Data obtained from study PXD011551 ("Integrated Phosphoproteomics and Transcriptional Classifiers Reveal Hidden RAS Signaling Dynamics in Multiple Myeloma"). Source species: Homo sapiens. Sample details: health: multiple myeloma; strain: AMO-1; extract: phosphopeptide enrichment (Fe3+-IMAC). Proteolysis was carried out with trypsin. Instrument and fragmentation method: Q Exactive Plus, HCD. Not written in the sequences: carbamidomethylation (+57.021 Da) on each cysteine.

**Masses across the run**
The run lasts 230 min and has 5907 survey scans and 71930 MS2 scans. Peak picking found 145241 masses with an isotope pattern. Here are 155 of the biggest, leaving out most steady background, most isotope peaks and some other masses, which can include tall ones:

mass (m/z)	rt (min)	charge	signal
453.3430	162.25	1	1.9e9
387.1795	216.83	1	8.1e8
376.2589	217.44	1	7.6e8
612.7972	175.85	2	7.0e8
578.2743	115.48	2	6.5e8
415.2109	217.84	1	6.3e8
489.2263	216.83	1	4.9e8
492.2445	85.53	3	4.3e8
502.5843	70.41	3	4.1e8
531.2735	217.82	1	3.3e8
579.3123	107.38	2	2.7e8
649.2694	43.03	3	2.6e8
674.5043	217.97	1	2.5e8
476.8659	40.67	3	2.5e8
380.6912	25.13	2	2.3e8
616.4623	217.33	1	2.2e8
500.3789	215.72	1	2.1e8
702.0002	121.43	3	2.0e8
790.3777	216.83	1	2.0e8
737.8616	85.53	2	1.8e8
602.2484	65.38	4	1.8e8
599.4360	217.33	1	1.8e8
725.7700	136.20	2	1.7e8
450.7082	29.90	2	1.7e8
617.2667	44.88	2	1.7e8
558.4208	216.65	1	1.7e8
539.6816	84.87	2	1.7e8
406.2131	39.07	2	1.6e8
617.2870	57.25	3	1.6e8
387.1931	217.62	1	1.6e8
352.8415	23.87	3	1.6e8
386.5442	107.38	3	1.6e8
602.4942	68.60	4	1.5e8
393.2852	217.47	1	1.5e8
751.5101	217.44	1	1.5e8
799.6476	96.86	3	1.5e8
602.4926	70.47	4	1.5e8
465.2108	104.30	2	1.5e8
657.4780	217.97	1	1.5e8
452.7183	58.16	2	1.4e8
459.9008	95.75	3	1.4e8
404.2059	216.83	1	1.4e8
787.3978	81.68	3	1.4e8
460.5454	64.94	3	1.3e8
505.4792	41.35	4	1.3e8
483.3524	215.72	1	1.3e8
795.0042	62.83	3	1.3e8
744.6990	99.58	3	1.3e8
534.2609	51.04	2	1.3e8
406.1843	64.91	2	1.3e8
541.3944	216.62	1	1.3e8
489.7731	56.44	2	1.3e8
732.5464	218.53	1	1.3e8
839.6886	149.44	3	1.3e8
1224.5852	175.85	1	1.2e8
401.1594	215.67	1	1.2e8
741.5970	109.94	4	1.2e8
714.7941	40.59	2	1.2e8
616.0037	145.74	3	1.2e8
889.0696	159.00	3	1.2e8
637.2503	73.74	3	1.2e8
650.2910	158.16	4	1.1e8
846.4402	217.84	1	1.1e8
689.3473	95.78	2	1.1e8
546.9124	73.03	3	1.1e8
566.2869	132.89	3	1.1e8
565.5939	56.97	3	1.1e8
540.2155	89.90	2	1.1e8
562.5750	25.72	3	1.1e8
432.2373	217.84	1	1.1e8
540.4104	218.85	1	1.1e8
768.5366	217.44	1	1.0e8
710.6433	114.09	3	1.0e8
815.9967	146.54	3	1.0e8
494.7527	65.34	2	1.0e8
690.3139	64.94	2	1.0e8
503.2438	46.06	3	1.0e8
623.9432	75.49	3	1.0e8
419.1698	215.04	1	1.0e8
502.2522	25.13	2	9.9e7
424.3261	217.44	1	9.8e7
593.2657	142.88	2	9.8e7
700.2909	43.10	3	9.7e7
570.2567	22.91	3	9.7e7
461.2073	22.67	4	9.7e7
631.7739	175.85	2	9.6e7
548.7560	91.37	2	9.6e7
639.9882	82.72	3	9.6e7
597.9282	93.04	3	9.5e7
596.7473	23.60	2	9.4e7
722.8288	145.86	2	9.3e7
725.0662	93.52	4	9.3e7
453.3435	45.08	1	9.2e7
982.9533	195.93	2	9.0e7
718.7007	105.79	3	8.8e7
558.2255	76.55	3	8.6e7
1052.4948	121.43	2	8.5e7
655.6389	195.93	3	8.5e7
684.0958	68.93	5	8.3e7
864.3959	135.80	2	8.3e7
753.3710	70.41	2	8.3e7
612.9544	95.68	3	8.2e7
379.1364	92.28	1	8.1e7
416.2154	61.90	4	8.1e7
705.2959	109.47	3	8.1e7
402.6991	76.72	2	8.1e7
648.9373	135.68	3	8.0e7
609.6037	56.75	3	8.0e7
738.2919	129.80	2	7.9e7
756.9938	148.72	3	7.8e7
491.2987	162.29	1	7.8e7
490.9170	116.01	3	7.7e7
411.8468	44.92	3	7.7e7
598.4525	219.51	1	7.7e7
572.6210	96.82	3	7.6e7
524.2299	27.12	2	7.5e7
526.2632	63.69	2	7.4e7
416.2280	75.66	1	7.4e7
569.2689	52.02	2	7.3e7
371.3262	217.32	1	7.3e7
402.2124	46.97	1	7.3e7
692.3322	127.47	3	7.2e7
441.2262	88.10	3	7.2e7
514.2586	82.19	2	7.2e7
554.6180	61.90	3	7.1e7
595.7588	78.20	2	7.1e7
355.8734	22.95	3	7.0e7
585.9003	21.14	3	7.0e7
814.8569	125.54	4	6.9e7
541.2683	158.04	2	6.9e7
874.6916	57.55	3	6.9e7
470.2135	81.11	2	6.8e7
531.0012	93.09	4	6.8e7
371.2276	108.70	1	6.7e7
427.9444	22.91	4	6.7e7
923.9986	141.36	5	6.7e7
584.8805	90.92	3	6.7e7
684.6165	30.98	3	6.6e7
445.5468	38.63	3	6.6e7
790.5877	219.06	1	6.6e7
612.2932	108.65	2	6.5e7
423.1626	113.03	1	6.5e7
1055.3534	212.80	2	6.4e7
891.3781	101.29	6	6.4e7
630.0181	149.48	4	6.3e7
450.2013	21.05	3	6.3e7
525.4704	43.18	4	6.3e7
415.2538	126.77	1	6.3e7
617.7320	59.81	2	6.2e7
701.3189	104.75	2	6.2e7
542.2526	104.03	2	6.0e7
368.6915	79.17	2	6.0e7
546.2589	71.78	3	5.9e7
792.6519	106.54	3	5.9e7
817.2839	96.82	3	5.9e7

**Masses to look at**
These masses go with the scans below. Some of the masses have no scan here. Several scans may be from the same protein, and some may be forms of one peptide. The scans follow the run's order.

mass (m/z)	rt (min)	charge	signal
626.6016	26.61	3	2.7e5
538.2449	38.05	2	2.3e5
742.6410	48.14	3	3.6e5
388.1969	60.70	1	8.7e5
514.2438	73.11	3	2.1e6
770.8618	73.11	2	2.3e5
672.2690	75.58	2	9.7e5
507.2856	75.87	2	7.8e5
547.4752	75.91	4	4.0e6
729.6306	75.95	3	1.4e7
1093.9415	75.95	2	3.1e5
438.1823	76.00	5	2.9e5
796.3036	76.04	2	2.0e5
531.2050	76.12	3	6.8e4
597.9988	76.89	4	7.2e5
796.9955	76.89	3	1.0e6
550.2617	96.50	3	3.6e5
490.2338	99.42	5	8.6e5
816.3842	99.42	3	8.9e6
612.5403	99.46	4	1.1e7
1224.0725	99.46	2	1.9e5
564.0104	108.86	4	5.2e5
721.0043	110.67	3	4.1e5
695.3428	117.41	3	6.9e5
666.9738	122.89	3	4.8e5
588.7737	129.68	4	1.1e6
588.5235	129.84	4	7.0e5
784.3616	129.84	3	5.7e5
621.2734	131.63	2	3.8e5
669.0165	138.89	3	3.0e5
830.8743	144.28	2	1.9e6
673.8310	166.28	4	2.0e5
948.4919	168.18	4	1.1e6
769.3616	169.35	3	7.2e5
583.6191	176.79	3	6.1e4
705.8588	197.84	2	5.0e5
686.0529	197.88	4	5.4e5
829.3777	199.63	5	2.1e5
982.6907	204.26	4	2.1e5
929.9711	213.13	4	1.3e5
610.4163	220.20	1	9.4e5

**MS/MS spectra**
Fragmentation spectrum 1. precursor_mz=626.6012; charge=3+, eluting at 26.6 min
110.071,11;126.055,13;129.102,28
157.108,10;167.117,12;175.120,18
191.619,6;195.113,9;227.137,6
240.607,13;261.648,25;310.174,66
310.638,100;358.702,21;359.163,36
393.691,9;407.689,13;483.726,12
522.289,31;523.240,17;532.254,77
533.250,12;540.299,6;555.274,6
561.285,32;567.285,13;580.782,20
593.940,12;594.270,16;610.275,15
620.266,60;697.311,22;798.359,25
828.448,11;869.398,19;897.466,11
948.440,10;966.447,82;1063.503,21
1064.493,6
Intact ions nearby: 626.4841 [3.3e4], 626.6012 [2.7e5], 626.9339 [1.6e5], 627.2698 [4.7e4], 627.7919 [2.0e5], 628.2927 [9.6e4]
Marked peaks: 175.12 y(1) | 523.24 y(5) | 610.28 y(6) | 697.31 y(7) | 798.36 y(8) | 869.40 y(9) | 966.45 y(10) | 483.73 y(10)(2+) | 1063.50 y(11) | 532.25 y(11)(2+) | 580.78 y(12)(2+) | 157.11 b(2)(2+) | 240.61 b(3)(2+) | 948.44 y(10)-18 | 191.62 b(3)-98(2+) | 227.14 b(4)-98(2+) | 620.27 b(5)-98 | 310.64 b(5)-98(2+) | 359.16 b(6)-98(2+) | 407.69 b(7)-98(2+) | 593.94 prec-98(3+) | 167.12 int. PP-28 | 195.11 int. PP | 594.27 prec-98(3+)+i
Rank 1: RRS[+79.9663]AS[+79.9663]PPPATSSSSSSR (99%)
Source protein: Splicing factor, arginine/serine-rich 19 (SCAF1, Q9H7N4)

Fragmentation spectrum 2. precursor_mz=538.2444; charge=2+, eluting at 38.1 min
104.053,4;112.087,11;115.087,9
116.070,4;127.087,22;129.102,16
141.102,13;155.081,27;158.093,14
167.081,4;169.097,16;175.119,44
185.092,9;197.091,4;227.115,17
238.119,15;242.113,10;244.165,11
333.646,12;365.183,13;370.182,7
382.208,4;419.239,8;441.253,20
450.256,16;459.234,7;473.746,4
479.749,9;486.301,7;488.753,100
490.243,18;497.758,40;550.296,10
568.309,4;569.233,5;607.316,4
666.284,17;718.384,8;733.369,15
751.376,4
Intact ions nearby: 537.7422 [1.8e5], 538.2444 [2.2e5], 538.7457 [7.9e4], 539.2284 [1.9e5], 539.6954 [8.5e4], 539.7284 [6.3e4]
Marked peaks: 244.17 y(2) | 569.23 y(5) | 666.28 y(6) | 333.65 y(6)(2+) | 155.08 b(2) | 242.11 b(3) | 129.10 y(1)-18 | 568.31 y(6)-98 | 127.09 a(2)
Rank 1: GPSPAPASS[+79.9663]PK (80%); alternatively GPSPAPAS[+79.9663]SPK (20%)
The peaks do not settle the modification site.
Source protein: Splicing factor, arginine/serine-rich 19 (SCAF1, Q9H7N4)

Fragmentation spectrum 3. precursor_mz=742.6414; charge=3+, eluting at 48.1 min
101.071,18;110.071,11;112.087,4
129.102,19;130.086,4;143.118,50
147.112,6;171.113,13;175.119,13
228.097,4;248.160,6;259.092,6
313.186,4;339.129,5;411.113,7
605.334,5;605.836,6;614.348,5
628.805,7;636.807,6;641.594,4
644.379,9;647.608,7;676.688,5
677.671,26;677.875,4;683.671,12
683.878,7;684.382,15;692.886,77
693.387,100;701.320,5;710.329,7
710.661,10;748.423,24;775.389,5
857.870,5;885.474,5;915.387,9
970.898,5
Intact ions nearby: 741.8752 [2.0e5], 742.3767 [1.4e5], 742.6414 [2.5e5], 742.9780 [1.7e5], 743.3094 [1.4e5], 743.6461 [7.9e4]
Marked peaks: 147.11 y(1) | 248.16 y(2) | 748.42 y(7) | 885.47 y(8) | 636.81 y(11)(2+) | 701.32 y(12)(2+) | 171.11 b(2) | 129.10 y(1)-18 | 130.09 y(1)-17 | 857.87 y(15)-98(2+) | 915.39 y(16)-98(2+) | 143.12 a(2) | 313.19 int. PSK | 101.07 Q immonium | 110.07 H immonium
Rank 1: GLQDS[+79.9663]DEEEEEHPSKTSTK (99%)
Source protein: Nuclear pore complex protein Nup98-Nup96 (NUP98, P52948)

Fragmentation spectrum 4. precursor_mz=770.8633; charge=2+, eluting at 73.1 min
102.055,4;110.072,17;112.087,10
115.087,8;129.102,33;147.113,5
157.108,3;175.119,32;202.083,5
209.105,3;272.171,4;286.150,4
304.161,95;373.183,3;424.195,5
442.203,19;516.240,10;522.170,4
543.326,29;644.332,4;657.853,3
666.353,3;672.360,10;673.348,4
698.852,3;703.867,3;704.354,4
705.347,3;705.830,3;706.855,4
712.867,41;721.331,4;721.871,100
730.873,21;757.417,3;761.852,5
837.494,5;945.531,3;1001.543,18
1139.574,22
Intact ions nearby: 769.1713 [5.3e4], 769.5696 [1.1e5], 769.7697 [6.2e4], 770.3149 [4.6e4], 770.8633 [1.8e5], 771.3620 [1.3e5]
Marked peaks: 175.12 y(1) | 304.16 y(2) | 516.24 y(4) | 644.33 y(5) | 757.42 y(6) | 1001.54 y(8) | 373.18 b(3) | 157.11 y(1)-18 | 286.15 y(2)-18 | 442.20 b(4)-98 | 522.17 b(4)-18 | 1139.57 b(10)-98 | 102.06 a(1) | 721.87 prec-98(2+) | 761.85 prec-18(2+) | 112.09 R-17 immonium
Rank 1: ESRS[+79.9663]PFLKPDER (98%)
Source protein: Splicing factor, arginine/serine-rich 19 (SCAF1, Q9H7N4)

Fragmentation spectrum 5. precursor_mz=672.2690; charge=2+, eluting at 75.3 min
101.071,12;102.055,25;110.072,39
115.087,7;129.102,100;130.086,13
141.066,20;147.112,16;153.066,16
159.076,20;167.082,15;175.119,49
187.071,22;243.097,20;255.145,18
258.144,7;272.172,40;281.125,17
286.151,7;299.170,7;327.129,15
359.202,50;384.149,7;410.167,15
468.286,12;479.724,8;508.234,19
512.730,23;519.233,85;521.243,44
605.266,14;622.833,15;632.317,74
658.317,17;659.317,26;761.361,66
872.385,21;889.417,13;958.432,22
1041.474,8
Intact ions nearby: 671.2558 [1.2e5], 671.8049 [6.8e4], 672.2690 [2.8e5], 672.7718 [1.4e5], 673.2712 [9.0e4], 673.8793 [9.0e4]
Marked peaks: 175.12 y(1) | 272.17 y(2) | 359.20 y(3) | 519.23 y(4) | 632.32 y(5) | 761.36 y(6) | 889.42 y(7) | 187.07 b(2) | 255.15 y(2)-17 | 872.39 y(7)-17 | 958.43 y(8)-98 | 479.72 y(8)-98(2+) | 159.08 a(2) | 101.07 Q immonium | 102.06 E immonium
Rank 1: ADTS[+79.9663]QEICSPR (98%)
Source protein: Nuclear pore complex protein Nup98-Nup96 (NUP98, P52948)

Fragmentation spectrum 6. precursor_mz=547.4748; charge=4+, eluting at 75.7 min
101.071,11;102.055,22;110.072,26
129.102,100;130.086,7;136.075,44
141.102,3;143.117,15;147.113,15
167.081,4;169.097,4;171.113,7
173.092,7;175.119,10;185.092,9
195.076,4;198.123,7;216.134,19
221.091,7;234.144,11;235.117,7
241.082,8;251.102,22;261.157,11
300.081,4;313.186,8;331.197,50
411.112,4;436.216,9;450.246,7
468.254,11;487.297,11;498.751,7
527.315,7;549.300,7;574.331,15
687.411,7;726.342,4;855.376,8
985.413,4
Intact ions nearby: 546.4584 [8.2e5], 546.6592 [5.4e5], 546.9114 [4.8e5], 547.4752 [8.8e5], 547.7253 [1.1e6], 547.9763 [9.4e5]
Marked peaks: 147.11 y(1) | 234.14 y(2) | 331.20 y(3) | 468.25 y(4) | 726.34 y(6) | 855.38 y(7) | 216.13 b(2) | 436.22 b(4) | 549.30 b(5) | 129.10 y(1)-18 | 130.09 y(1)-17 | 313.19 y(3)-18 | 450.25 y(4)-18 | 198.12 b(2)-18 | 143.12 int. GL-28 | 167.08 int. PS-18 | 171.11 int. GL | 185.09 int. PS | 221.09 int. YG | 235.12 int. HP | 101.07 Q immonium | 102.06 E immonium | 110.07 H immonium | 136.08 Y immonium
Rank 1: SKYGLQDS[+79.9663]DEEEEEHPSK (99%)
Source protein: Nuclear pore complex protein Nup98-Nup96 (NUP98, P52948)

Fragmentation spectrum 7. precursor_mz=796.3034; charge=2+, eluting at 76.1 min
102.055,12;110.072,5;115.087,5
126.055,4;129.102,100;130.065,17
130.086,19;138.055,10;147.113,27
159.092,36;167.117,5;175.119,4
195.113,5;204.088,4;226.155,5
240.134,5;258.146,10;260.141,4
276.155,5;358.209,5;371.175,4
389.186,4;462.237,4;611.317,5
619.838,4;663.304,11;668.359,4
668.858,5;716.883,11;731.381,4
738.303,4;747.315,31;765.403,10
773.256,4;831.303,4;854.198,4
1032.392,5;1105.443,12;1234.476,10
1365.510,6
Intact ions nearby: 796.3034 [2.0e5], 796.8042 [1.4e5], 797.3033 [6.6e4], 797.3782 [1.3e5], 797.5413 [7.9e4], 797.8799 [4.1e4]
Marked peaks: 147.11 y(1) | 276.16 y(2) | 462.24 y(3) | 663.30 y(5) | 260.14 b(2) | 389.19 b(3) | 129.10 y(1)-18 | 130.09 y(1)-17 | 258.15 y(2)-18 | 1105.44 y(9)-98 | 1234.48 y(10)-98 | 1365.51 y(11)-98 | 371.18 b(3)-18 | 831.30 b(7)-98 | 1032.39 b(9)-98 | 747.32 prec-98(2+) | 102.06 E immonium | 159.09 W immonium
Rank 1: KMES[+79.9663]EEDSNWEK (85%); alternatively KMESEEDS[+79.9663]NWEK (10%)
The peaks do not settle the modification site.
Source protein: Golgi phosphoprotein 3-like (GOLPH3L, Q9H4A5)

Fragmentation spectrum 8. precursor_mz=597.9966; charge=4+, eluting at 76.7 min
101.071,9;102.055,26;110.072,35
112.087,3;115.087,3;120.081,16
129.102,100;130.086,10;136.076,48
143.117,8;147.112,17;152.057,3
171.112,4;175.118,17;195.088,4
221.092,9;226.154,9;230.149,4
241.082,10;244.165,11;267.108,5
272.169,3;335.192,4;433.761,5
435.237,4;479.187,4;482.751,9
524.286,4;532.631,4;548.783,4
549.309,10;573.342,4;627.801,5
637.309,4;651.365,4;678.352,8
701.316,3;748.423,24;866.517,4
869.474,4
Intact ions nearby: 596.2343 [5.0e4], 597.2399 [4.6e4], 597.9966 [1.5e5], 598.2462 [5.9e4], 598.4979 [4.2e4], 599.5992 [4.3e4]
Marked peaks: 147.11 y(1) | 335.19 y(3) | 651.37 y(6) | 748.42 y(7) | 221.09 b(2) | 129.10 y(1)-18 | 130.09 y(1)-17 | 230.15 y(2)-18 | 627.80 y(11)-18(2+) | 101.07 Q immonium | 102.06 E immonium | 110.07 H immonium | 136.08 Y immonium
Rank 1: YGLQDS[+79.9663]DEEEEEHPSKTSTK (85%)
Source protein: Nuclear pore complex protein Nup98-Nup96 (NUP98, P52948)

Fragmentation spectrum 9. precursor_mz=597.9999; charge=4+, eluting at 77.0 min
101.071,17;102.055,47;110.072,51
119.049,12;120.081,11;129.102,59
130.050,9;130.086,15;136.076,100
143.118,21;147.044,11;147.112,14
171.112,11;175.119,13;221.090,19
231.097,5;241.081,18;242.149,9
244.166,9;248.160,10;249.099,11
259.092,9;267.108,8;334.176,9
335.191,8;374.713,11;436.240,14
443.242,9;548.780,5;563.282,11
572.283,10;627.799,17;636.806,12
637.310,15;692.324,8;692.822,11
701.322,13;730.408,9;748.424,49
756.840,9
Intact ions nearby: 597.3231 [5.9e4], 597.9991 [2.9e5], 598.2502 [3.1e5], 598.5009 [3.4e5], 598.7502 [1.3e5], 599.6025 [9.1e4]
Same precursor as scan 8 and at about the same time. The peaks in common include scan 8's b(2), y(1), y(3) and y(7).
Marked peaks: 147.11 y(1) | 248.16 y(2) | 335.19 y(3) | 436.24 y(4) | 748.42 y(7) | 374.71 y(7)(2+) | 443.24 y(8)(2+) | 572.28 y(10)(2+) | 636.81 y(11)(2+) | 701.32 y(12)(2+) | 221.09 b(2) | 334.18 b(3) | 129.10 y(1)-18 | 130.09 y(1)-17 | 730.41 y(7)-18 | 563.28 y(10)-18(2+) | 627.80 y(11)-18(2+) | 692.32 y(12)-18(2+) | 756.84 y(13)-18(2+) | 143.12 int. GL-28 | 171.11 int. GL | 231.10 int. EE-28 | 241.08 int. EE-18 | 242.15 int. LQ | 249.10 int. EH-18 | 259.09 int. EE | 267.11 int. EH | 101.07 Q immonium | 102.06 E immonium | 110.07 H immonium | 136.08 Y immonium | 637.31 y(11)(2+)+i | 692.82 y(12)-18(2+)+i
Rank 1: YGLQDS[+79.9663]DEEEEEHPSKTSTK (98%)
Source protein: Nuclear pore complex protein Nup98-Nup96 (NUP98, P52948)

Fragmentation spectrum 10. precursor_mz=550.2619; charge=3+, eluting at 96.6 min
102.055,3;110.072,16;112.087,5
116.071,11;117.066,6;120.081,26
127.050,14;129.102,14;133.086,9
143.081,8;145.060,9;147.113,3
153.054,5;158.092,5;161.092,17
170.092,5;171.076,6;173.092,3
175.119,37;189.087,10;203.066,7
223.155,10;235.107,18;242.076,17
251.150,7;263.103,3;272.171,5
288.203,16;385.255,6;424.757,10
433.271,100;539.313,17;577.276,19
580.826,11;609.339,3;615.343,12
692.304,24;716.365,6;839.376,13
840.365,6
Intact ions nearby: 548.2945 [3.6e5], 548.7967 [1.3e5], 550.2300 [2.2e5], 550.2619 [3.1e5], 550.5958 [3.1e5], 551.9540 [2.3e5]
Marked peaks: 175.12 y(1) | 288.20 y(2) | 385.26 y(3) | 433.27 y(7)(2+) | 539.31 y(9)(2+) | 189.09 b(2) | 158.09 y(1)-17 | 424.76 y(7)-17(2+) | 580.83 y(10)-98(2+) | 171.08 b(2)-18 | 161.09 a(2) | 203.07 int. SD | 112.09 R-17 immonium
Rank 1: TSDST[+79.9663]PDPQRVPLR (90%)
Source protein: Nuclear pore complex protein Nup98-Nup96 (NUP98, P52948)

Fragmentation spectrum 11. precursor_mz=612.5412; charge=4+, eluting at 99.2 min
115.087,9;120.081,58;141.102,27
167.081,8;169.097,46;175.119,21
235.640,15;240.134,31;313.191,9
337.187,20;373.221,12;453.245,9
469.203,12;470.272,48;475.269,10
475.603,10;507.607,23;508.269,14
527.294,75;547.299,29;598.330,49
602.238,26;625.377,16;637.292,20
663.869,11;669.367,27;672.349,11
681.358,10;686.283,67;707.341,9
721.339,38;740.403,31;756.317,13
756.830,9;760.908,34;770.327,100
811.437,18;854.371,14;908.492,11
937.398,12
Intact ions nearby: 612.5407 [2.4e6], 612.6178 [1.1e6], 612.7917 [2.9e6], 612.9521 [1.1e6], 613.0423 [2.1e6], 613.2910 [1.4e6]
Marked peaks: 175.12 y(1) | 373.22 y(3) | 470.27 y(4) | 235.64 y(4)(2+) | 527.29 y(5) | 598.33 y(6) | 669.37 y(7) | 740.40 y(8) | 811.44 y(9) | 908.49 y(10) | 602.24 b(9)(2+) | 686.28 b(11)(2+) | 770.33 b(13)(2+) | 854.37 b(15)(2+) | 453.25 y(4)-17 | 937.40 b(7)-98 | 469.20 b(7)-98(2+) | 637.29 b(11)-98(2+) | 721.34 b(13)-98(2+) | 141.10 int. PA-28 | 169.10 int. PA | 240.13 int. APA | 337.19 int. PAPA
Rank 1: YRQRS[+79.9663]PS[+79.9663]PAPAPAPAAAAGPPTR (90%)
Source protein: Splicing factor, arginine/serine-rich 19 (SCAF1, Q9H7N4)

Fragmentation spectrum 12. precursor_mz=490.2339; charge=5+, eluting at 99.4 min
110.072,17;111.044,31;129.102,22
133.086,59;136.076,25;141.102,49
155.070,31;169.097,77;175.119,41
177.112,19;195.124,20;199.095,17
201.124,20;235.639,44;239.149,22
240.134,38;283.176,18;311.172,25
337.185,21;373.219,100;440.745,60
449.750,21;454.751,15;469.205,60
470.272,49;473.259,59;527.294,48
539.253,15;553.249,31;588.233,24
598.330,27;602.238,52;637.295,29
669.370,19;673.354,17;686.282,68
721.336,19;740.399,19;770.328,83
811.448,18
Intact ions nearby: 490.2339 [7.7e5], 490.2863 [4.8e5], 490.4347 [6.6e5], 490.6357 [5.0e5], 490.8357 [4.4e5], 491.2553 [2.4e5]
Same neutral mass as scan 11, at another charge and at about the same time. Recurring here: that scan's y(3), y(4), y(4)(2+), y(5), y(6), y(7), y(8) and y(9).
Marked peaks: 175.12 y(1) | 373.22 y(3) | 470.27 y(4) | 235.64 y(4)(2+) | 527.29 y(5) | 598.33 y(6) | 669.37 y(7) | 740.40 y(8) | 811.45 y(9) | 454.75 y(10)(2+) | 602.24 b(9)(2+) | 686.28 b(11)(2+) | 770.33 b(13)(2+) | 673.35 b(5)-98 | 469.21 b(7)-98(2+) | 553.25 b(9)-98(2+) | 637.30 b(11)-98(2+) | 721.34 b(13)-98(2+) | 141.10 int. PA-28 | 169.10 int. PA | 240.13 int. APA | 311.17 int. APAA | 337.19 int. PAPA | 136.08 Y immonium
Rank 1: YRQRS[+79.9663]PS[+79.9663]PAPAPAPAAAAGPPTR (95%)
Source protein: Splicing factor, arginine/serine-rich 19 (SCAF1, Q9H7N4)

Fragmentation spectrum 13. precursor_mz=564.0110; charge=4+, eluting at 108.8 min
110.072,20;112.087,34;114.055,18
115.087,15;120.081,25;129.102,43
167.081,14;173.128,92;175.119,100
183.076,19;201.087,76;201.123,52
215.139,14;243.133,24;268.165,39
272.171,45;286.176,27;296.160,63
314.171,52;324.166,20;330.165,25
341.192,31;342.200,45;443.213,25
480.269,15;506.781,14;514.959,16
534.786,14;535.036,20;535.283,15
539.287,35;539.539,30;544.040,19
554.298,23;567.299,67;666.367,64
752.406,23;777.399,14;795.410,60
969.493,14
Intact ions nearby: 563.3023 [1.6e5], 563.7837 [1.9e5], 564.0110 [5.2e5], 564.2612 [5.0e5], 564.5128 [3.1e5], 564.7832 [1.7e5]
Marked peaks: 324.17 y(9)(3+) | 129.10 y(1)-18 | 110.07 H immonium | 120.08 F immonium
Rank 1: S[+79.9663]KSEDSALFTHHSLGSEVNK (20%); alternatively DGDSCRNGEKHMLPGLSHNK picked at isotope +1 (20%); alternatively SKSEDS[+79.9663]ALFTHHSLGSEVNK (10%); alternatively SKS[+79.9663]EDSALFTHHSLGSEVNK (5%)
Source protein: DNA endonuclease RBBP8 (RBBP8, Q99708), if the peptide is right

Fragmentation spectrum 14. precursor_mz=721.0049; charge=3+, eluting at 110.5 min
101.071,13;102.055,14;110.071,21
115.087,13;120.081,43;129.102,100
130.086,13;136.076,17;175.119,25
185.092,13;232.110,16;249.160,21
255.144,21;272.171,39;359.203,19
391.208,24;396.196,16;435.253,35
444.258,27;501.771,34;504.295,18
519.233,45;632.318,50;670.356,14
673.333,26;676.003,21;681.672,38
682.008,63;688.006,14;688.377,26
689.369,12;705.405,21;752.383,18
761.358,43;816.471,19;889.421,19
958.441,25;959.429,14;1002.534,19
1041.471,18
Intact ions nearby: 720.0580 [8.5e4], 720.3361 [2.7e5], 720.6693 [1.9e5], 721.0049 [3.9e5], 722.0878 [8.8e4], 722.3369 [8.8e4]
Marked peaks: 175.12 y(1) | 272.17 y(2) | 359.20 y(3) | 519.23 y(4) | 632.32 y(5) | 761.36 y(6) | 889.42 y(7) | 391.21 b(3) | 504.30 b(4) | 688.38 b(6) | 816.47 b(7) | 444.26 b(8)(2+) | 1002.53 b(9) | 501.77 b(9)(2+) | 255.14 y(2)-17 | 958.44 y(8)-98 | 435.25 b(8)-18(2+) | 185.09 int. PS | 101.07 Q immonium | 102.06 E immonium | 120.08 F immonium
Rank 1: FSRLPSKADTS[+79.9663]QEICSPR picked at isotope +2 (90%); alternatively FSRLPSKADT[+79.9663]SQEICSPR picked at isotope +2 (5%)
The peaks do not settle the modification site.
Source protein: Nuclear pore complex protein Nup98-Nup96 (NUP98, P52948)

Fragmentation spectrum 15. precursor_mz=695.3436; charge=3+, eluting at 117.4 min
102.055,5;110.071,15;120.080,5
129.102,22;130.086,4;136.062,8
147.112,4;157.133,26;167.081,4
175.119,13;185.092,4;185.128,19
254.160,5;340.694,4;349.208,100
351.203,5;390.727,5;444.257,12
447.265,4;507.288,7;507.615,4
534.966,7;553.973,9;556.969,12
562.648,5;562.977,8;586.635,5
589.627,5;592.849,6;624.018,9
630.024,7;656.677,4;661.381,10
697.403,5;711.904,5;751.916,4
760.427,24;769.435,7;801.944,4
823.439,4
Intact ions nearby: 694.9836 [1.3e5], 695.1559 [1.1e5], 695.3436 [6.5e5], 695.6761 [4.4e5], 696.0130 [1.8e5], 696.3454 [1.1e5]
Marked peaks: 175.12 y(1) | 444.26 y(4) | 697.40 y(6) | 349.21 y(6)(2+) | 185.13 b(2) | 340.69 y(6)-17(2+) | 390.73 y(7)-98(2+) | 447.27 y(8)-98(2+) | 592.85 y(10)-98(2+) | 661.38 y(11)-98(2+) | 711.90 y(12)-98(2+) | 760.43 y(13)-98(2+) | 157.13 a(2) | 254.16 int. PR | 110.07 H immonium
Rank 1: ALTT[+79.9663]PTHYKLT[+79.9663]PRPATR (75%); alternatively ALT[+79.9663]TPTHYKLT[+79.9663]PRPATR (20%)
The peaks do not settle the modification site.
Source protein: Nuclear pore complex protein Nup98-Nup96 (NUP98, P52948)

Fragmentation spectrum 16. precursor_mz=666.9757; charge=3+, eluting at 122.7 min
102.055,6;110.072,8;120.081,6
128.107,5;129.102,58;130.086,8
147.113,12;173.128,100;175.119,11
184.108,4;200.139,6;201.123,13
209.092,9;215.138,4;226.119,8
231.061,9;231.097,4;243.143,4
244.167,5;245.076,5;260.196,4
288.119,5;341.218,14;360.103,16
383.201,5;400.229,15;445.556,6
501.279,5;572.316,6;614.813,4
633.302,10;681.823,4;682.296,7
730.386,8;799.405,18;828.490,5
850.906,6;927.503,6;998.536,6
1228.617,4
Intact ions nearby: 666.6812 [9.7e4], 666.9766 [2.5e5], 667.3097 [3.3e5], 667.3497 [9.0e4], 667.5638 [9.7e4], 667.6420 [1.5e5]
Marked peaks: 175.12 y(1) | 400.23 y(3) | 501.28 y(4) | 572.32 y(5) | 730.39 y(7) | 201.12 b(2) | 383.20 y(3)-17 | 799.41 y(8)-98 | 927.50 y(9)-98 | 998.54 y(10)-98 | 614.81 y(12)-98(2+) | 850.91 y(16)-98(2+) | 173.13 a(2) | 200.14 int. AK | 215.14 int. IT | 226.12 int. PQ | 231.06 int. DD | 231.10 int. TE | 245.08 int. DE | 360.10 int. DDE | 102.06 E immonium
Rank 1: SIDDEITEAKS[+79.9663]GTATPQR (95%)
Source protein: 5'-AMP-activated protein kinase catalytic subunit alpha-1 (PRKAA1, Q13131)

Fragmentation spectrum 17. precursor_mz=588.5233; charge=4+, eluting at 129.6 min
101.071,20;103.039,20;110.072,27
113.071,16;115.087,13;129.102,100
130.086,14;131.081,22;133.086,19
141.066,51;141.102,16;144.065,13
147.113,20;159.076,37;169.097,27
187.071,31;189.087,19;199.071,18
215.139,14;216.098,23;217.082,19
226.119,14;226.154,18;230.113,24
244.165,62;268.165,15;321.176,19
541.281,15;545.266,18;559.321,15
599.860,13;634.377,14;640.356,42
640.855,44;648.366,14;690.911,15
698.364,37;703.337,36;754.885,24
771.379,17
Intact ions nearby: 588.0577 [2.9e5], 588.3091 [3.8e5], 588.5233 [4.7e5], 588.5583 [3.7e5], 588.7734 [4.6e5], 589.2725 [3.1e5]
Marked peaks: 147.11 y(1) | 321.18 y(3) | 545.27 y(5) | 703.34 y(7) | 640.36 y(12)(2+) | 187.07 b(2) | 129.10 y(1)-18 | 130.09 y(1)-17 | 754.89 y(14)-98(2+) | 159.08 a(2) | 101.07 Q immonium | 110.07 H immonium | 640.86 y(12)(2+)+i
Rank 1: ADTSQEICS[+79.9663]PRLPISASHSSK (85%)
Source protein: Nuclear pore complex protein Nup98-Nup96 (NUP98, P52948)

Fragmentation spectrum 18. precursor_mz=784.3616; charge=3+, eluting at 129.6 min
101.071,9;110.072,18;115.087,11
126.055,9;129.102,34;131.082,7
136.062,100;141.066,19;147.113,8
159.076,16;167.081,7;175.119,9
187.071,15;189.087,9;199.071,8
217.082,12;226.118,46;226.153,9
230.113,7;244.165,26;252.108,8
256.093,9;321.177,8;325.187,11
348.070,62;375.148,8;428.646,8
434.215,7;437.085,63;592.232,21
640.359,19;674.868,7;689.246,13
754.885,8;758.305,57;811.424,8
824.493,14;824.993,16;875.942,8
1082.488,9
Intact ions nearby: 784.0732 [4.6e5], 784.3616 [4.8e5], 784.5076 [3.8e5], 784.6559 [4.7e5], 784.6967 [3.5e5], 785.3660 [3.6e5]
The same neutral mass as scan 17, in a different charge state and at about the same time. Shared peaks include that scan's b(2), y(1), y(3) and y(12)(2+).
Marked peaks: 147.11 y(1) | 321.18 y(3) | 640.36 y(12)(2+) | 187.07 b(2) | 375.15 b(4) | 129.10 y(1)-18 | 674.87 y(13)-98(2+) | 754.89 y(14)-98(2+) | 811.42 y(15)-98(2+) | 875.94 y(16)-98(2+) | 159.08 a(2) | 101.07 Q immonium | 110.07 H immonium
Rank 1: ADTSQEICS[+79.9663]PRLPISASHSSK (85%)
Source protein: Nuclear pore complex protein Nup98-Nup96 (NUP98, P52948)

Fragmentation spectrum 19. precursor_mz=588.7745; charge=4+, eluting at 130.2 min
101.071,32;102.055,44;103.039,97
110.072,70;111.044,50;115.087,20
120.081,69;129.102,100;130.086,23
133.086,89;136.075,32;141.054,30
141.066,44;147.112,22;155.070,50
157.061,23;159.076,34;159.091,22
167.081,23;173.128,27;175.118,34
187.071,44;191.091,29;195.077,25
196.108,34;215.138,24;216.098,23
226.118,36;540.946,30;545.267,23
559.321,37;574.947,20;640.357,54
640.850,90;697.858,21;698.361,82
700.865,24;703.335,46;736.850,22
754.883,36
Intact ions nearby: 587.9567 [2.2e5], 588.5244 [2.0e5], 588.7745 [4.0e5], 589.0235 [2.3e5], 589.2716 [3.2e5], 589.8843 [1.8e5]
Marked peaks: 147.11 y(1) | 545.27 y(5) | 703.34 y(7) | 640.36 y(12)(2+) | 187.07 b(2) | 129.10 y(1)-18 | 130.09 y(1)-17 | 754.88 y(14)-98(2+) | 159.08 a(2) | 101.07 Q immonium | 102.06 E immonium | 110.07 H immonium
Rank 1: ADTSQEICS[+79.9663]PRLPISASHSSK picked at isotope +1 (90%)
Source protein: Nuclear pore complex protein Nup98-Nup96 (NUP98, P52948)

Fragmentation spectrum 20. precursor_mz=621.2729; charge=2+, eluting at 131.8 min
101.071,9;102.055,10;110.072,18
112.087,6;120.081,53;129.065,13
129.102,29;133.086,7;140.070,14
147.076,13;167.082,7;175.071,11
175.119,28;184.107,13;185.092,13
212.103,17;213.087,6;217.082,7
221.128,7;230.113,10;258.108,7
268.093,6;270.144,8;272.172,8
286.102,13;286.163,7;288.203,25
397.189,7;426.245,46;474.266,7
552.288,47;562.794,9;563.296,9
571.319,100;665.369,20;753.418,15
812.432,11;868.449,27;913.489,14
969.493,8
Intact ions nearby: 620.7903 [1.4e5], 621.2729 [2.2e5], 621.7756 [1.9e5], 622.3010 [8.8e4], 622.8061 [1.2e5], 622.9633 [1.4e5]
Marked peaks: no ion series assigned
Rank 1: no reliable match

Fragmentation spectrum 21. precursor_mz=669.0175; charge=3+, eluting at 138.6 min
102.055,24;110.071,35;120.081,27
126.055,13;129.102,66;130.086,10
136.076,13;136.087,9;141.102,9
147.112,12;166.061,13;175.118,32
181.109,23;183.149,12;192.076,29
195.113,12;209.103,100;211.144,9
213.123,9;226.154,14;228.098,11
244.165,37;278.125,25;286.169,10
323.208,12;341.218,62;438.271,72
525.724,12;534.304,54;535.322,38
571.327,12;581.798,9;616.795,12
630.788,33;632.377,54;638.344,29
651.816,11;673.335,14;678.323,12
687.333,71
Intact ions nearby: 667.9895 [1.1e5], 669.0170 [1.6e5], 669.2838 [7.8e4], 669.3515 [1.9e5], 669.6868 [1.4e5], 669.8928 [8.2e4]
Marked peaks: 147.11 y(1) | 244.17 y(2) | 341.22 y(3) | 438.27 y(4) | 535.32 y(5) | 632.38 y(6) | 209.10 b(2) | 525.72 b(10)(2+) | 630.79 b(12)(2+) | 687.33 b(13)(2+) | 129.10 y(1)-18 | 130.09 y(1)-17 | 226.15 y(2)-18 | 323.21 y(3)-18 | 278.13 b(3)-98 | 581.80 b(12)-98(2+) | 638.34 b(13)-98(2+) | 678.32 b(13)-18(2+) | 181.11 a(2) | 183.15 int. PL-28 | 195.11 int. PP | 211.14 int. PL | 110.07 H immonium | 120.08 F immonium
Rank 1: AHS[+79.9663]FTSKGPGPLLPPPPPK (65%); alternatively AHSFTS[+79.9663]KGPGPLLPPPPPK (20%); alternatively AHSFT[+79.9663]SKGPGPLLPPPPPK (15%)
The peaks do not settle the modification site.
Source protein: SH3 domain-binding protein 2 (SH3BP2, P78314)

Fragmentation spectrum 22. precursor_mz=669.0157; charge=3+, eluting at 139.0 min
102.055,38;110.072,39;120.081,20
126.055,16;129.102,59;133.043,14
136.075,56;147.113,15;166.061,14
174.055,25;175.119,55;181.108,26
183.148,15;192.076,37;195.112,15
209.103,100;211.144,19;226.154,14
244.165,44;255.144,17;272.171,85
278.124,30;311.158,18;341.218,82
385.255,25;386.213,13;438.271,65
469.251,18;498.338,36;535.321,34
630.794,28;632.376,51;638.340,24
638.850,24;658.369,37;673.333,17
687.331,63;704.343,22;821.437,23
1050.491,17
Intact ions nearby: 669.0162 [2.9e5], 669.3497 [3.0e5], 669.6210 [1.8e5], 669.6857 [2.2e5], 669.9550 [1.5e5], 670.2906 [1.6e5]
Marked peaks: 147.11 y(1) | 244.17 y(2) | 341.22 y(3) | 438.27 y(4) | 535.32 y(5) | 632.38 y(6) | 209.10 b(2) | 630.79 b(12)(2+) | 687.33 b(13)(2+) | 129.10 y(1)-18 | 226.15 y(2)-18 | 278.12 b(3)-98 | 638.34 b(13)-98(2+) | 181.11 a(2) | 183.15 int. PL-28 | 195.11 int. PP | 211.14 int. PL | 110.07 H immonium | 120.08 F immonium
Rank 1: AHS[+79.9663]FTSKGPGPLLPPPPPK (65%); alternatively AHSFTS[+79.9663]KGPGPLLPPPPPK (20%); alternatively AHSFT[+79.9663]SKGPGPLLPPPPPK (15%)
The peaks do not settle the modification site.
Source protein: SH3 domain-binding protein 2 (SH3BP2, P78314)

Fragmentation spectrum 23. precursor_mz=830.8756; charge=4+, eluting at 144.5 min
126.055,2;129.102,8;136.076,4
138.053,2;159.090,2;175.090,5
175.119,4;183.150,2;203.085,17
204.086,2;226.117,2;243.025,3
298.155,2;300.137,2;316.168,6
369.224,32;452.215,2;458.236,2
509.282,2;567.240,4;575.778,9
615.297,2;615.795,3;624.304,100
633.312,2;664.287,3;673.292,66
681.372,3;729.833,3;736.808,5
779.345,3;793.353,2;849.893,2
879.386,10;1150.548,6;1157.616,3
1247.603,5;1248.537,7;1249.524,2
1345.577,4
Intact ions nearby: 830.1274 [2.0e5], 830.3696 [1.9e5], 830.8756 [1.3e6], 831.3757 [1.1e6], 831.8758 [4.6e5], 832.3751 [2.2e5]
Marked peaks: 736.81 b(13)(2+) | 793.35 b(14)(2+) | 849.89 b(15)(2+) | 129.10 y(1)-18 | 136.08 Y immonium
Rank 1: SSTHPQHNPNENEILVADTYDQSQS[+79.9663]PMAK picked at isotope +2 (25%); alternatively SSTHPQHNPNENEILVADTY[+79.9663]DQSQSPMAK picked at isotope +2 (5%)
The peaks do not settle the modification site.
Source protein: DNA endonuclease RBBP8 (RBBP8, Q99708), if the peptide is right

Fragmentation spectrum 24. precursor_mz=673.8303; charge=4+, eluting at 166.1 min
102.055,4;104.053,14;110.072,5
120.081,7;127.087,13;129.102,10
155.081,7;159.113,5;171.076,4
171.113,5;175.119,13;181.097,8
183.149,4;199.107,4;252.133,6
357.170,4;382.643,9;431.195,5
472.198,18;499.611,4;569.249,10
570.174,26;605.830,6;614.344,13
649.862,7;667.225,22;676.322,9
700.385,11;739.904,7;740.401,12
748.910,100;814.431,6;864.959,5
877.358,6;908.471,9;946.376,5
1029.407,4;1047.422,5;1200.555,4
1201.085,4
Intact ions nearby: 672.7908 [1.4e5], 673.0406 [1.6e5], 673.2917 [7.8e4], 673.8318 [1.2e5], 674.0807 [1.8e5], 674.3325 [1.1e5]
Marked peaks: 175.12 y(1) | 676.32 y(5) | 614.34 y(10)(2+) | 649.86 y(11)(2+) | 700.39 y(12)(2+) | 748.91 y(13)(2+) | 499.61 y(13)(3+) | 814.43 y(14)(2+) | 864.96 y(15)(2+) | 908.47 y(16)(2+) | 570.17 b(4) | 667.23 b(5) | 382.64 b(6)(2+) | 877.36 b(7) | 605.83 y(10)-17(2+) | 739.90 y(13)-18(2+) | 740.40 y(13)-17(2+) | 357.17 b(3)-98 | 472.20 b(4)-98 | 569.25 b(5)-98 | 946.38 b(8)-18 | 1047.42 b(9)-18 | 127.09 int. PG-28 | 155.08 int. PG | 171.11 int. GL | 181.10 int. PT-18 | 199.11 int. PT | 431.20 int. TMPT | 104.05 M immonium | 120.08 F immonium
Rank 1: RMS[+79.9663]DPPLSTMPTAPGLRKPPCFR (99%)
Source protein: SH3 domain-binding protein 2 (SH3BP2, P78314)

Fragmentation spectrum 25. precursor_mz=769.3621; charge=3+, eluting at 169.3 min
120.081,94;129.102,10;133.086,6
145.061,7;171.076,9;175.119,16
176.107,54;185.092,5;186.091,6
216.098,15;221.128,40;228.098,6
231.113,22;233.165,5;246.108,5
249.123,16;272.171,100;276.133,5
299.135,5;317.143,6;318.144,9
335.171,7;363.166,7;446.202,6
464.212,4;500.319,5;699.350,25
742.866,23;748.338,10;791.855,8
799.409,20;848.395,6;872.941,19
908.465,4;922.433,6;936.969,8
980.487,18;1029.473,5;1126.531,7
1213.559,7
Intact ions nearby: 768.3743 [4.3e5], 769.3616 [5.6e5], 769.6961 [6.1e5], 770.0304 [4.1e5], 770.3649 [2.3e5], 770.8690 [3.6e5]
Marked peaks: 175.12 y(1) | 272.17 y(2) | 748.34 y(12)(2+) | 791.86 y(13)(2+) | 848.40 y(14)(2+) | 1029.47 y(18)(2+) | 249.12 b(2) | 464.21 b(5) | 699.35 y(12)-98(2+) | 742.87 y(13)-98(2+) | 799.41 y(14)-98(2+) | 872.94 y(15)-98(2+) | 936.97 y(17)-98(2+) | 980.49 y(18)-98(2+) | 231.11 b(2)-18 | 318.14 b(3)-18 | 446.20 b(5)-18 | 221.13 a(2) | 145.06 int. SG | 185.09 int. SP | 216.10 int. SGA | 228.10 int. TSG-18 | 246.11 int. TSG | 276.13 int. GAF | 317.14 int. TSGA | 363.17 int. SGAF | 120.08 F immonium
Rank 1: FTSGAFLSPSVSVQECRT[+79.9663]PR (65%); alternatively FTSGAFLSPSVS[+79.9663]VQECRTPR (10%); alternatively FTSGAFLSPS[+79.9663]VSVQECRTPR (10%)
The peaks do not settle the modification site.
Source protein: Nuclear pore complex protein Nup98-Nup96 (NUP98, P52948)

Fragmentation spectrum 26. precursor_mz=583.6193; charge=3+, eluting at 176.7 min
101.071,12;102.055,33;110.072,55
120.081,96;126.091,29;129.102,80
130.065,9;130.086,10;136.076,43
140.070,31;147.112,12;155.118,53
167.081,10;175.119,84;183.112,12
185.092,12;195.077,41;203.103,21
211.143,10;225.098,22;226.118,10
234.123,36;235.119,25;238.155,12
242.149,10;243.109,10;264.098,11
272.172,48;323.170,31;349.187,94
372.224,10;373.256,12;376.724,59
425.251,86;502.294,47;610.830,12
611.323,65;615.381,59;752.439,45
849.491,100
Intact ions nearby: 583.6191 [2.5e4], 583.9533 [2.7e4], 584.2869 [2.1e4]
Marked peaks: 175.12 y(1) | 373.26 y(3) | 502.29 y(4) | 615.38 y(5) | 752.44 y(6) | 376.72 y(6)(2+) | 849.49 y(7) | 425.25 y(7)(2+) | 610.83 y(10)-18(2+) | 611.32 y(10)-17(2+) | 102.06 a(1) | 203.10 a(2) | 235.12 int. PH | 242.15 int. LQ | 243.11 int. QN | 101.07 Q immonium | 110.07 H immonium | 120.08 F immonium
Rank 1: ETS[+79.9663]LQNFPHIEVVR (65%); alternatively ET[+79.9663]SLQNFPHIEVVR (25%)
The peaks do not settle the modification site.
Source protein: DNA endonuclease RBBP8 (RBBP8, Q99708)

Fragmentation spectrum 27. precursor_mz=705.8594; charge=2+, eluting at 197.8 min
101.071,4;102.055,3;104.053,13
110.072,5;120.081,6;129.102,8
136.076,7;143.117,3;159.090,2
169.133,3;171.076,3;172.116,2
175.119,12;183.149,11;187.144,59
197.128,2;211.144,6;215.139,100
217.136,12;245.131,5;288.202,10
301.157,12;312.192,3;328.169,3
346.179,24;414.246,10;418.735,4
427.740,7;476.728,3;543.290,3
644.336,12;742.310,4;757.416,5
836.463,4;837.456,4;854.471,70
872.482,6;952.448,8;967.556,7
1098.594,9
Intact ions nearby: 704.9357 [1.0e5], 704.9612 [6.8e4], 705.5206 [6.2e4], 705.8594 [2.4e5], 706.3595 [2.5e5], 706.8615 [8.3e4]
Marked peaks: 175.12 y(1) | 288.20 y(2) | 742.31 y(6) | 952.45 y(8) | 476.73 y(8)(2+) | 215.14 b(2) | 346.18 b(3) | 414.25 y(4)-98 | 543.29 y(5)-98 | 644.34 y(6)-98 | 757.42 y(7)-98 | 854.47 y(8)-98 | 427.74 y(8)-98(2+) | 967.56 y(9)-98 | 1098.59 y(10)-98 | 197.13 b(2)-18 | 328.17 b(3)-18 | 187.14 a(2) | 183.15 int. LP-28 | 211.14 int. LP | 217.14 int. LM-28 | 245.13 int. LM | 312.19 int. PLT | 102.06 E immonium | 104.05 M immonium
Rank 1: TLMLPLTEGS[+79.9663]LR (95%)
Source protein: Mitoguardin 2 (MIGA2, Q7L4E1)

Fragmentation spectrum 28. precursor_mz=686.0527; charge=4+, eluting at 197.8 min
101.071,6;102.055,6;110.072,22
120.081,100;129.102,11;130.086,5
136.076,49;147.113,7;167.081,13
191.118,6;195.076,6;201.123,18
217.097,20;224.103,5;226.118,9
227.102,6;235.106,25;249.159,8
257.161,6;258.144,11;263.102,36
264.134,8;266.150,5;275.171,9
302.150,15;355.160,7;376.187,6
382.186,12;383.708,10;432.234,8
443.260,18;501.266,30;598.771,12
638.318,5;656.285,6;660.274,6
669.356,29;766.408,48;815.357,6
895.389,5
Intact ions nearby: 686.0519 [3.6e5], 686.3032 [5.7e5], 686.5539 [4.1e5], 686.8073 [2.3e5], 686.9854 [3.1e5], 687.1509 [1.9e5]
Marked peaks: 147.11 y(1) | 275.17 y(2) | 501.27 y(4) | 669.36 y(6) | 766.41 y(7) | 383.71 y(7)(2+) | 432.23 y(8)(2+) | 263.10 b(2) | 376.19 b(3) | 129.10 y(1)-18 | 130.09 y(1)-17 | 257.16 y(2)-18 | 258.14 y(2)-17 | 235.11 a(2) | 227.10 int. PE | 266.15 int. PPA | 355.16 int. PEQ | 382.19 int. PFH | 101.07 Q immonium | 102.06 E immonium | 110.07 H immonium | 120.08 F immonium | 136.08 Y immonium
Rank 1: FDIYDPFHPTDEAYS[+79.9663]PPPAPEQK (60%); alternatively FDIYDPFHPTDEAY[+79.9663]SPPPAPEQK (15%); alternatively FDIYDPFHPT[+79.9663]DEAYSPPPAPEQK (5%); alternatively FDIY[+79.9663]DPFHPTDEAYSPPPAPEQK (5%)
The peaks do not settle the modification site.
Source protein: Splicing factor, arginine/serine-rich 19 (SCAF1, Q9H7N4)

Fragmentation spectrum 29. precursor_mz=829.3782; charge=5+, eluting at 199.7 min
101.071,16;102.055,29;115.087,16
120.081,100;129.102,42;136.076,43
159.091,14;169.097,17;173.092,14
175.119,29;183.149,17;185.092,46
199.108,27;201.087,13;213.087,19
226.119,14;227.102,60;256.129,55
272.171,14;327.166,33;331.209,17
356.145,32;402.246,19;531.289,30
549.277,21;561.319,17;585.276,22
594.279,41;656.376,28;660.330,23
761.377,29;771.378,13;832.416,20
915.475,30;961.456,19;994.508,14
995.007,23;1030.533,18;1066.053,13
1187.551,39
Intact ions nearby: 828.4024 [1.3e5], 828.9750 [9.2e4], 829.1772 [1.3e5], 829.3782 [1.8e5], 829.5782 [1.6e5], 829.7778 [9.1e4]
Marked peaks: 175.12 y(1) | 331.21 y(3) | 402.25 y(4) | 660.33 y(6) | 761.38 y(7) | 832.42 y(8) | 961.46 y(9) | 1187.55 y(11) | 594.28 y(11)(2+) | 531.29 b(6) | 585.28 y(11)-18(2+) | 115.09 a(2) | 356.15 int. PEE | 101.07 Q immonium | 102.06 E immonium | 120.08 F immonium
Rank 1: AAPPPPALT[+79.9663]PDSQTVDSSCKT[+79.9663]PEVSFLPEEATEEAGVR picked at isotope +2 (15%); alternatively AAPPPPALT[+79.9663]PDSQTVDSSCKTPEVS[+79.9663]FLPEEATEEAGVR picked at isotope +2 (5%); alternatively AAPPPPALT[+79.9663]PDSQTVDSS[+79.9663]CKTPEVSFLPEEATEEAGVR picked at isotope +2 (5%); alternatively AAPPPPALT[+79.9663]PDSQTVDS[+79.9663]SCKTPEVSFLPEEATEEAGVR picked at isotope +2 (5%)
The peaks do not settle the modification site.
Source protein: Splicing factor, arginine/serine-rich 19 (SCAF1, Q9H7N4), if the peptide is right

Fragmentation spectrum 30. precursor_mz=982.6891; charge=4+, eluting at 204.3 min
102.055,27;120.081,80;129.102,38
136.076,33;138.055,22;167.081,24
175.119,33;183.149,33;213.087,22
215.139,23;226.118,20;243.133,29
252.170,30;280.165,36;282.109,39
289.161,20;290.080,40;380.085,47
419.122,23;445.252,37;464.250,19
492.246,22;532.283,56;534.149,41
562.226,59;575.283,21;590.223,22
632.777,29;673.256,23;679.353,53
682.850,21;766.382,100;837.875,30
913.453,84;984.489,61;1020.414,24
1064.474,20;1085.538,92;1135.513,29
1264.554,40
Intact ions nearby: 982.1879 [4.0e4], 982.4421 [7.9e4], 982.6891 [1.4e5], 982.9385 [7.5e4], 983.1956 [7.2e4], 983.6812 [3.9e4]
Marked peaks: 175.12 y(1) | 289.16 y(2) | 445.25 y(4) | 532.28 y(5) | 679.35 y(6) | 766.38 y(7) | 913.45 y(8) | 984.49 y(9) | 1085.54 y(10) | 837.88 y(15)(2+) | 243.13 b(2) | 1064.47 b(9) | 1135.51 b(10) | 1264.55 b(11) | 632.78 b(11)(2+) | 1020.41 b(17)(2+) | 682.85 y(13)-98(2+) | 215.14 a(2) | 213.09 int. PD | 290.08 int. EC | 380.09 int. PDS[+79.9663] | 419.12 int. ECE | 534.15 int. CEED | 590.22 int. PDS[+79.9663]PI | 102.06 E immonium | 120.08 F immonium
Rank 1: IENDQQHQAAELECEEDVIPDS[+79.9663]PITAFSFSGVNR picked at isotope +2 (90%)
Source protein: DNA endonuclease RBBP8 (RBBP8, Q99708)

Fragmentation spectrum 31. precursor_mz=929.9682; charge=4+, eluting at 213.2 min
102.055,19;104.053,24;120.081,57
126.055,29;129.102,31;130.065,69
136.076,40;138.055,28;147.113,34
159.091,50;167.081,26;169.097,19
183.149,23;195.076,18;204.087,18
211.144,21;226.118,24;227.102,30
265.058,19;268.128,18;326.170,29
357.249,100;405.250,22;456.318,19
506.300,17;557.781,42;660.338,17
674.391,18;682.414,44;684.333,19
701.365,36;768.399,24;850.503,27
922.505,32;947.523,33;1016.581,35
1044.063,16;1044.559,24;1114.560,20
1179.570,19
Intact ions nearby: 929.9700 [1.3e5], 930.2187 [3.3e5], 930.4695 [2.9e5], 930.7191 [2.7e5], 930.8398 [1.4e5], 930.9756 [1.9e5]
Marked peaks: 147.11 y(1) | 357.25 y(3) | 456.32 y(4) | 682.41 y(6) | 850.50 y(8) | 1114.56 y(10) | 557.78 y(10)(2+) | 701.37 b(7) | 129.10 y(1)-18 | 1016.58 y(10)-98 | 1044.06 y(20)-98(2+) | 684.33 b(7)-17 | 169.10 int. PA | 183.15 int. IP-28 | 211.14 int. IP | 227.10 int. PE | 265.06 int. PS[+79.9663] | 326.17 int. PEV | 405.25 int. PPPL | 506.30 int. PPPLT | 102.06 E immonium | 104.05 M immonium | 120.08 F immonium | 159.09 W immonium | 1044.56 y(20)-98(2+)+i
Rank 1: AASLMNIPSTSSWSVPPPLTSVFTMPS[+79.9663]PAPEVPLK (60%)
Source protein: Nuclear pore complex protein Nup98-Nup96 (NUP98, P52948), if the peptide is right

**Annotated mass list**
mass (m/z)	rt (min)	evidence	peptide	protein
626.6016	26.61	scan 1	RRS[+79.9663]AS[+79.9663]PPPATSSSSSSR	SCAF1
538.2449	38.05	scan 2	GPSPAPASS[+79.9663]PK (site uncertain)	SCAF1
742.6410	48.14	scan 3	GLQDS[+79.9663]DEEEEEHPSKTSTK	NUP98
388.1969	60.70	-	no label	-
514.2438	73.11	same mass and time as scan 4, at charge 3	ESRS[+79.9663]PFLKPDER	SCAF1
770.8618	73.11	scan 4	ESRS[+79.9663]PFLKPDER	SCAF1
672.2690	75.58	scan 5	ADTS[+79.9663]QEICSPR	NUP98
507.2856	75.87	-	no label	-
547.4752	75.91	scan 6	SKYGLQDS[+79.9663]DEEEEEHPSK	NUP98
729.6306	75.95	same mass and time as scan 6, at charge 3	SKYGLQDS[+79.9663]DEEEEEHPSK	NUP98
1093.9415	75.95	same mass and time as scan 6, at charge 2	SKYGLQDS[+79.9663]DEEEEEHPSK	NUP98
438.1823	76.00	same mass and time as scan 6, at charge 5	SKYGLQDS[+79.9663]DEEEEEHPSK	NUP98
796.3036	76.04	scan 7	KMES[+79.9663]EEDSNWEK (site uncertain)	GOLPH3L
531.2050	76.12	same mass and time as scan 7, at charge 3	KMES[+79.9663]EEDSNWEK (site uncertain)	GOLPH3L
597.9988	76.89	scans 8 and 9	YGLQDS[+79.9663]DEEEEEHPSKTSTK	NUP98
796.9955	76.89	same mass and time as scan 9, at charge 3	YGLQDS[+79.9663]DEEEEEHPSKTSTK	NUP98
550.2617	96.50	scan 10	TSDST[+79.9663]PDPQRVPLR	NUP98
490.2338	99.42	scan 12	YRQRS[+79.9663]PS[+79.9663]PAPAPAPAAAAGPPTR	SCAF1
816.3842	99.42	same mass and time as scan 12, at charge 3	YRQRS[+79.9663]PS[+79.9663]PAPAPAPAAAAGPPTR	SCAF1
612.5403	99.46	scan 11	YRQRS[+79.9663]PS[+79.9663]PAPAPAPAAAAGPPTR	SCAF1
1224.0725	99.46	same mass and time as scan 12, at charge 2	YRQRS[+79.9663]PS[+79.9663]PAPAPAPAAAAGPPTR	SCAF1
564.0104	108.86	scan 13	S[+79.9663]KSEDSALFTHHSLGSEVNK (only a guess)	RBBP8, if the peptide is right
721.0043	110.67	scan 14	FSRLPSKADTS[+79.9663]QEICSPR picked at isotope +2 (site uncertain)	NUP98
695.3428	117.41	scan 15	ALTT[+79.9663]PTHYKLT[+79.9663]PRPATR (site uncertain)	NUP98
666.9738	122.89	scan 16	SIDDEITEAKS[+79.9663]GTATPQR	PRKAA1
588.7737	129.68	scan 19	ADTSQEICS[+79.9663]PRLPISASHSSK picked at isotope +1	NUP98
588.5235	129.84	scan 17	ADTSQEICS[+79.9663]PRLPISASHSSK	NUP98
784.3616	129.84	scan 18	ADTSQEICS[+79.9663]PRLPISASHSSK	NUP98
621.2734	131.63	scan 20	no label	-
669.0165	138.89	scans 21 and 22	AHS[+79.9663]FTSKGPGPLLPPPPPK (site uncertain)	SH3BP2
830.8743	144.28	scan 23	SSTHPQHNPNENEILVADTYDQSQS[+79.9663]PMAK picked at isotope +2 (only a guess)	RBBP8, if the peptide is right
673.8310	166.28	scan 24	RMS[+79.9663]DPPLSTMPTAPGLRKPPCFR	SH3BP2
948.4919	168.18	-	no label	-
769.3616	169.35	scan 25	FTSGAFLSPSVSVQECRT[+79.9663]PR (site uncertain)	NUP98
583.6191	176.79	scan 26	ETS[+79.9663]LQNFPHIEVVR (site uncertain)	RBBP8
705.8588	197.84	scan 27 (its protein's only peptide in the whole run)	TLMLPLTEGS[+79.9663]LR	MIGA2 (rests on one peptide)
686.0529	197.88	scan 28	FDIYDPFHPTDEAYS[+79.9663]PPPAPEQK (site uncertain)	SCAF1
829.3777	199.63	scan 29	AAPPPPALT[+79.9663]PDSQTVDSSCKT[+79.9663]PEVSFLPEEATEEAGVR picked at isotope +2 (only a guess)	SCAF1, if the peptide is right
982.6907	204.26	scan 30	IENDQQHQAAELECEEDVIPDS[+79.9663]PITAFSFSGVNR picked at isotope +2	RBBP8
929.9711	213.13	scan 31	AASLMNIPSTSSWSVPPPLTSVFTMPS[+79.9663]PAPEVPLK (uncertain)	NUP98, if the peptide is right
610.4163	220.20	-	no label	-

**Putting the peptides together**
- Scans 1, 2, 4, 11, 12 and 28: 5 peptides of Splicing factor, arginine/serine-rich 19 (SCAF1, Q9H7N4). These scans cover residues 225-247, 494-516, 610-626, 717-727 and 871-882 of its 1312 residues. Scan 29 may belong here too.
- Scans 3, 5, 6, 8, 9, 10, 14, 15, 17, 18, 19 and 25: 9 peptides of Nuclear pore complex protein Nup98-Nup96 (NUP98, P52948). These scans cover residues 543-559, 881-902, 1013-1040, 1053-1072 and 1768-1781 of its 1817 residues. Scan 31 may belong here too.
- Scans 21, 22 and 24: 2 peptides of SH3 domain-binding protein 2 (SH3BP2, P78314). These scans cover residues 223-241 and 276-298 of its 561 residues.
- Scans 26 and 30: 2 peptides of DNA endonuclease RBBP8 (RBBP8, Q99708). These scans cover residues 142-175 and 787-800 of its 897 residues. Scans 13 and 23 may belong here too.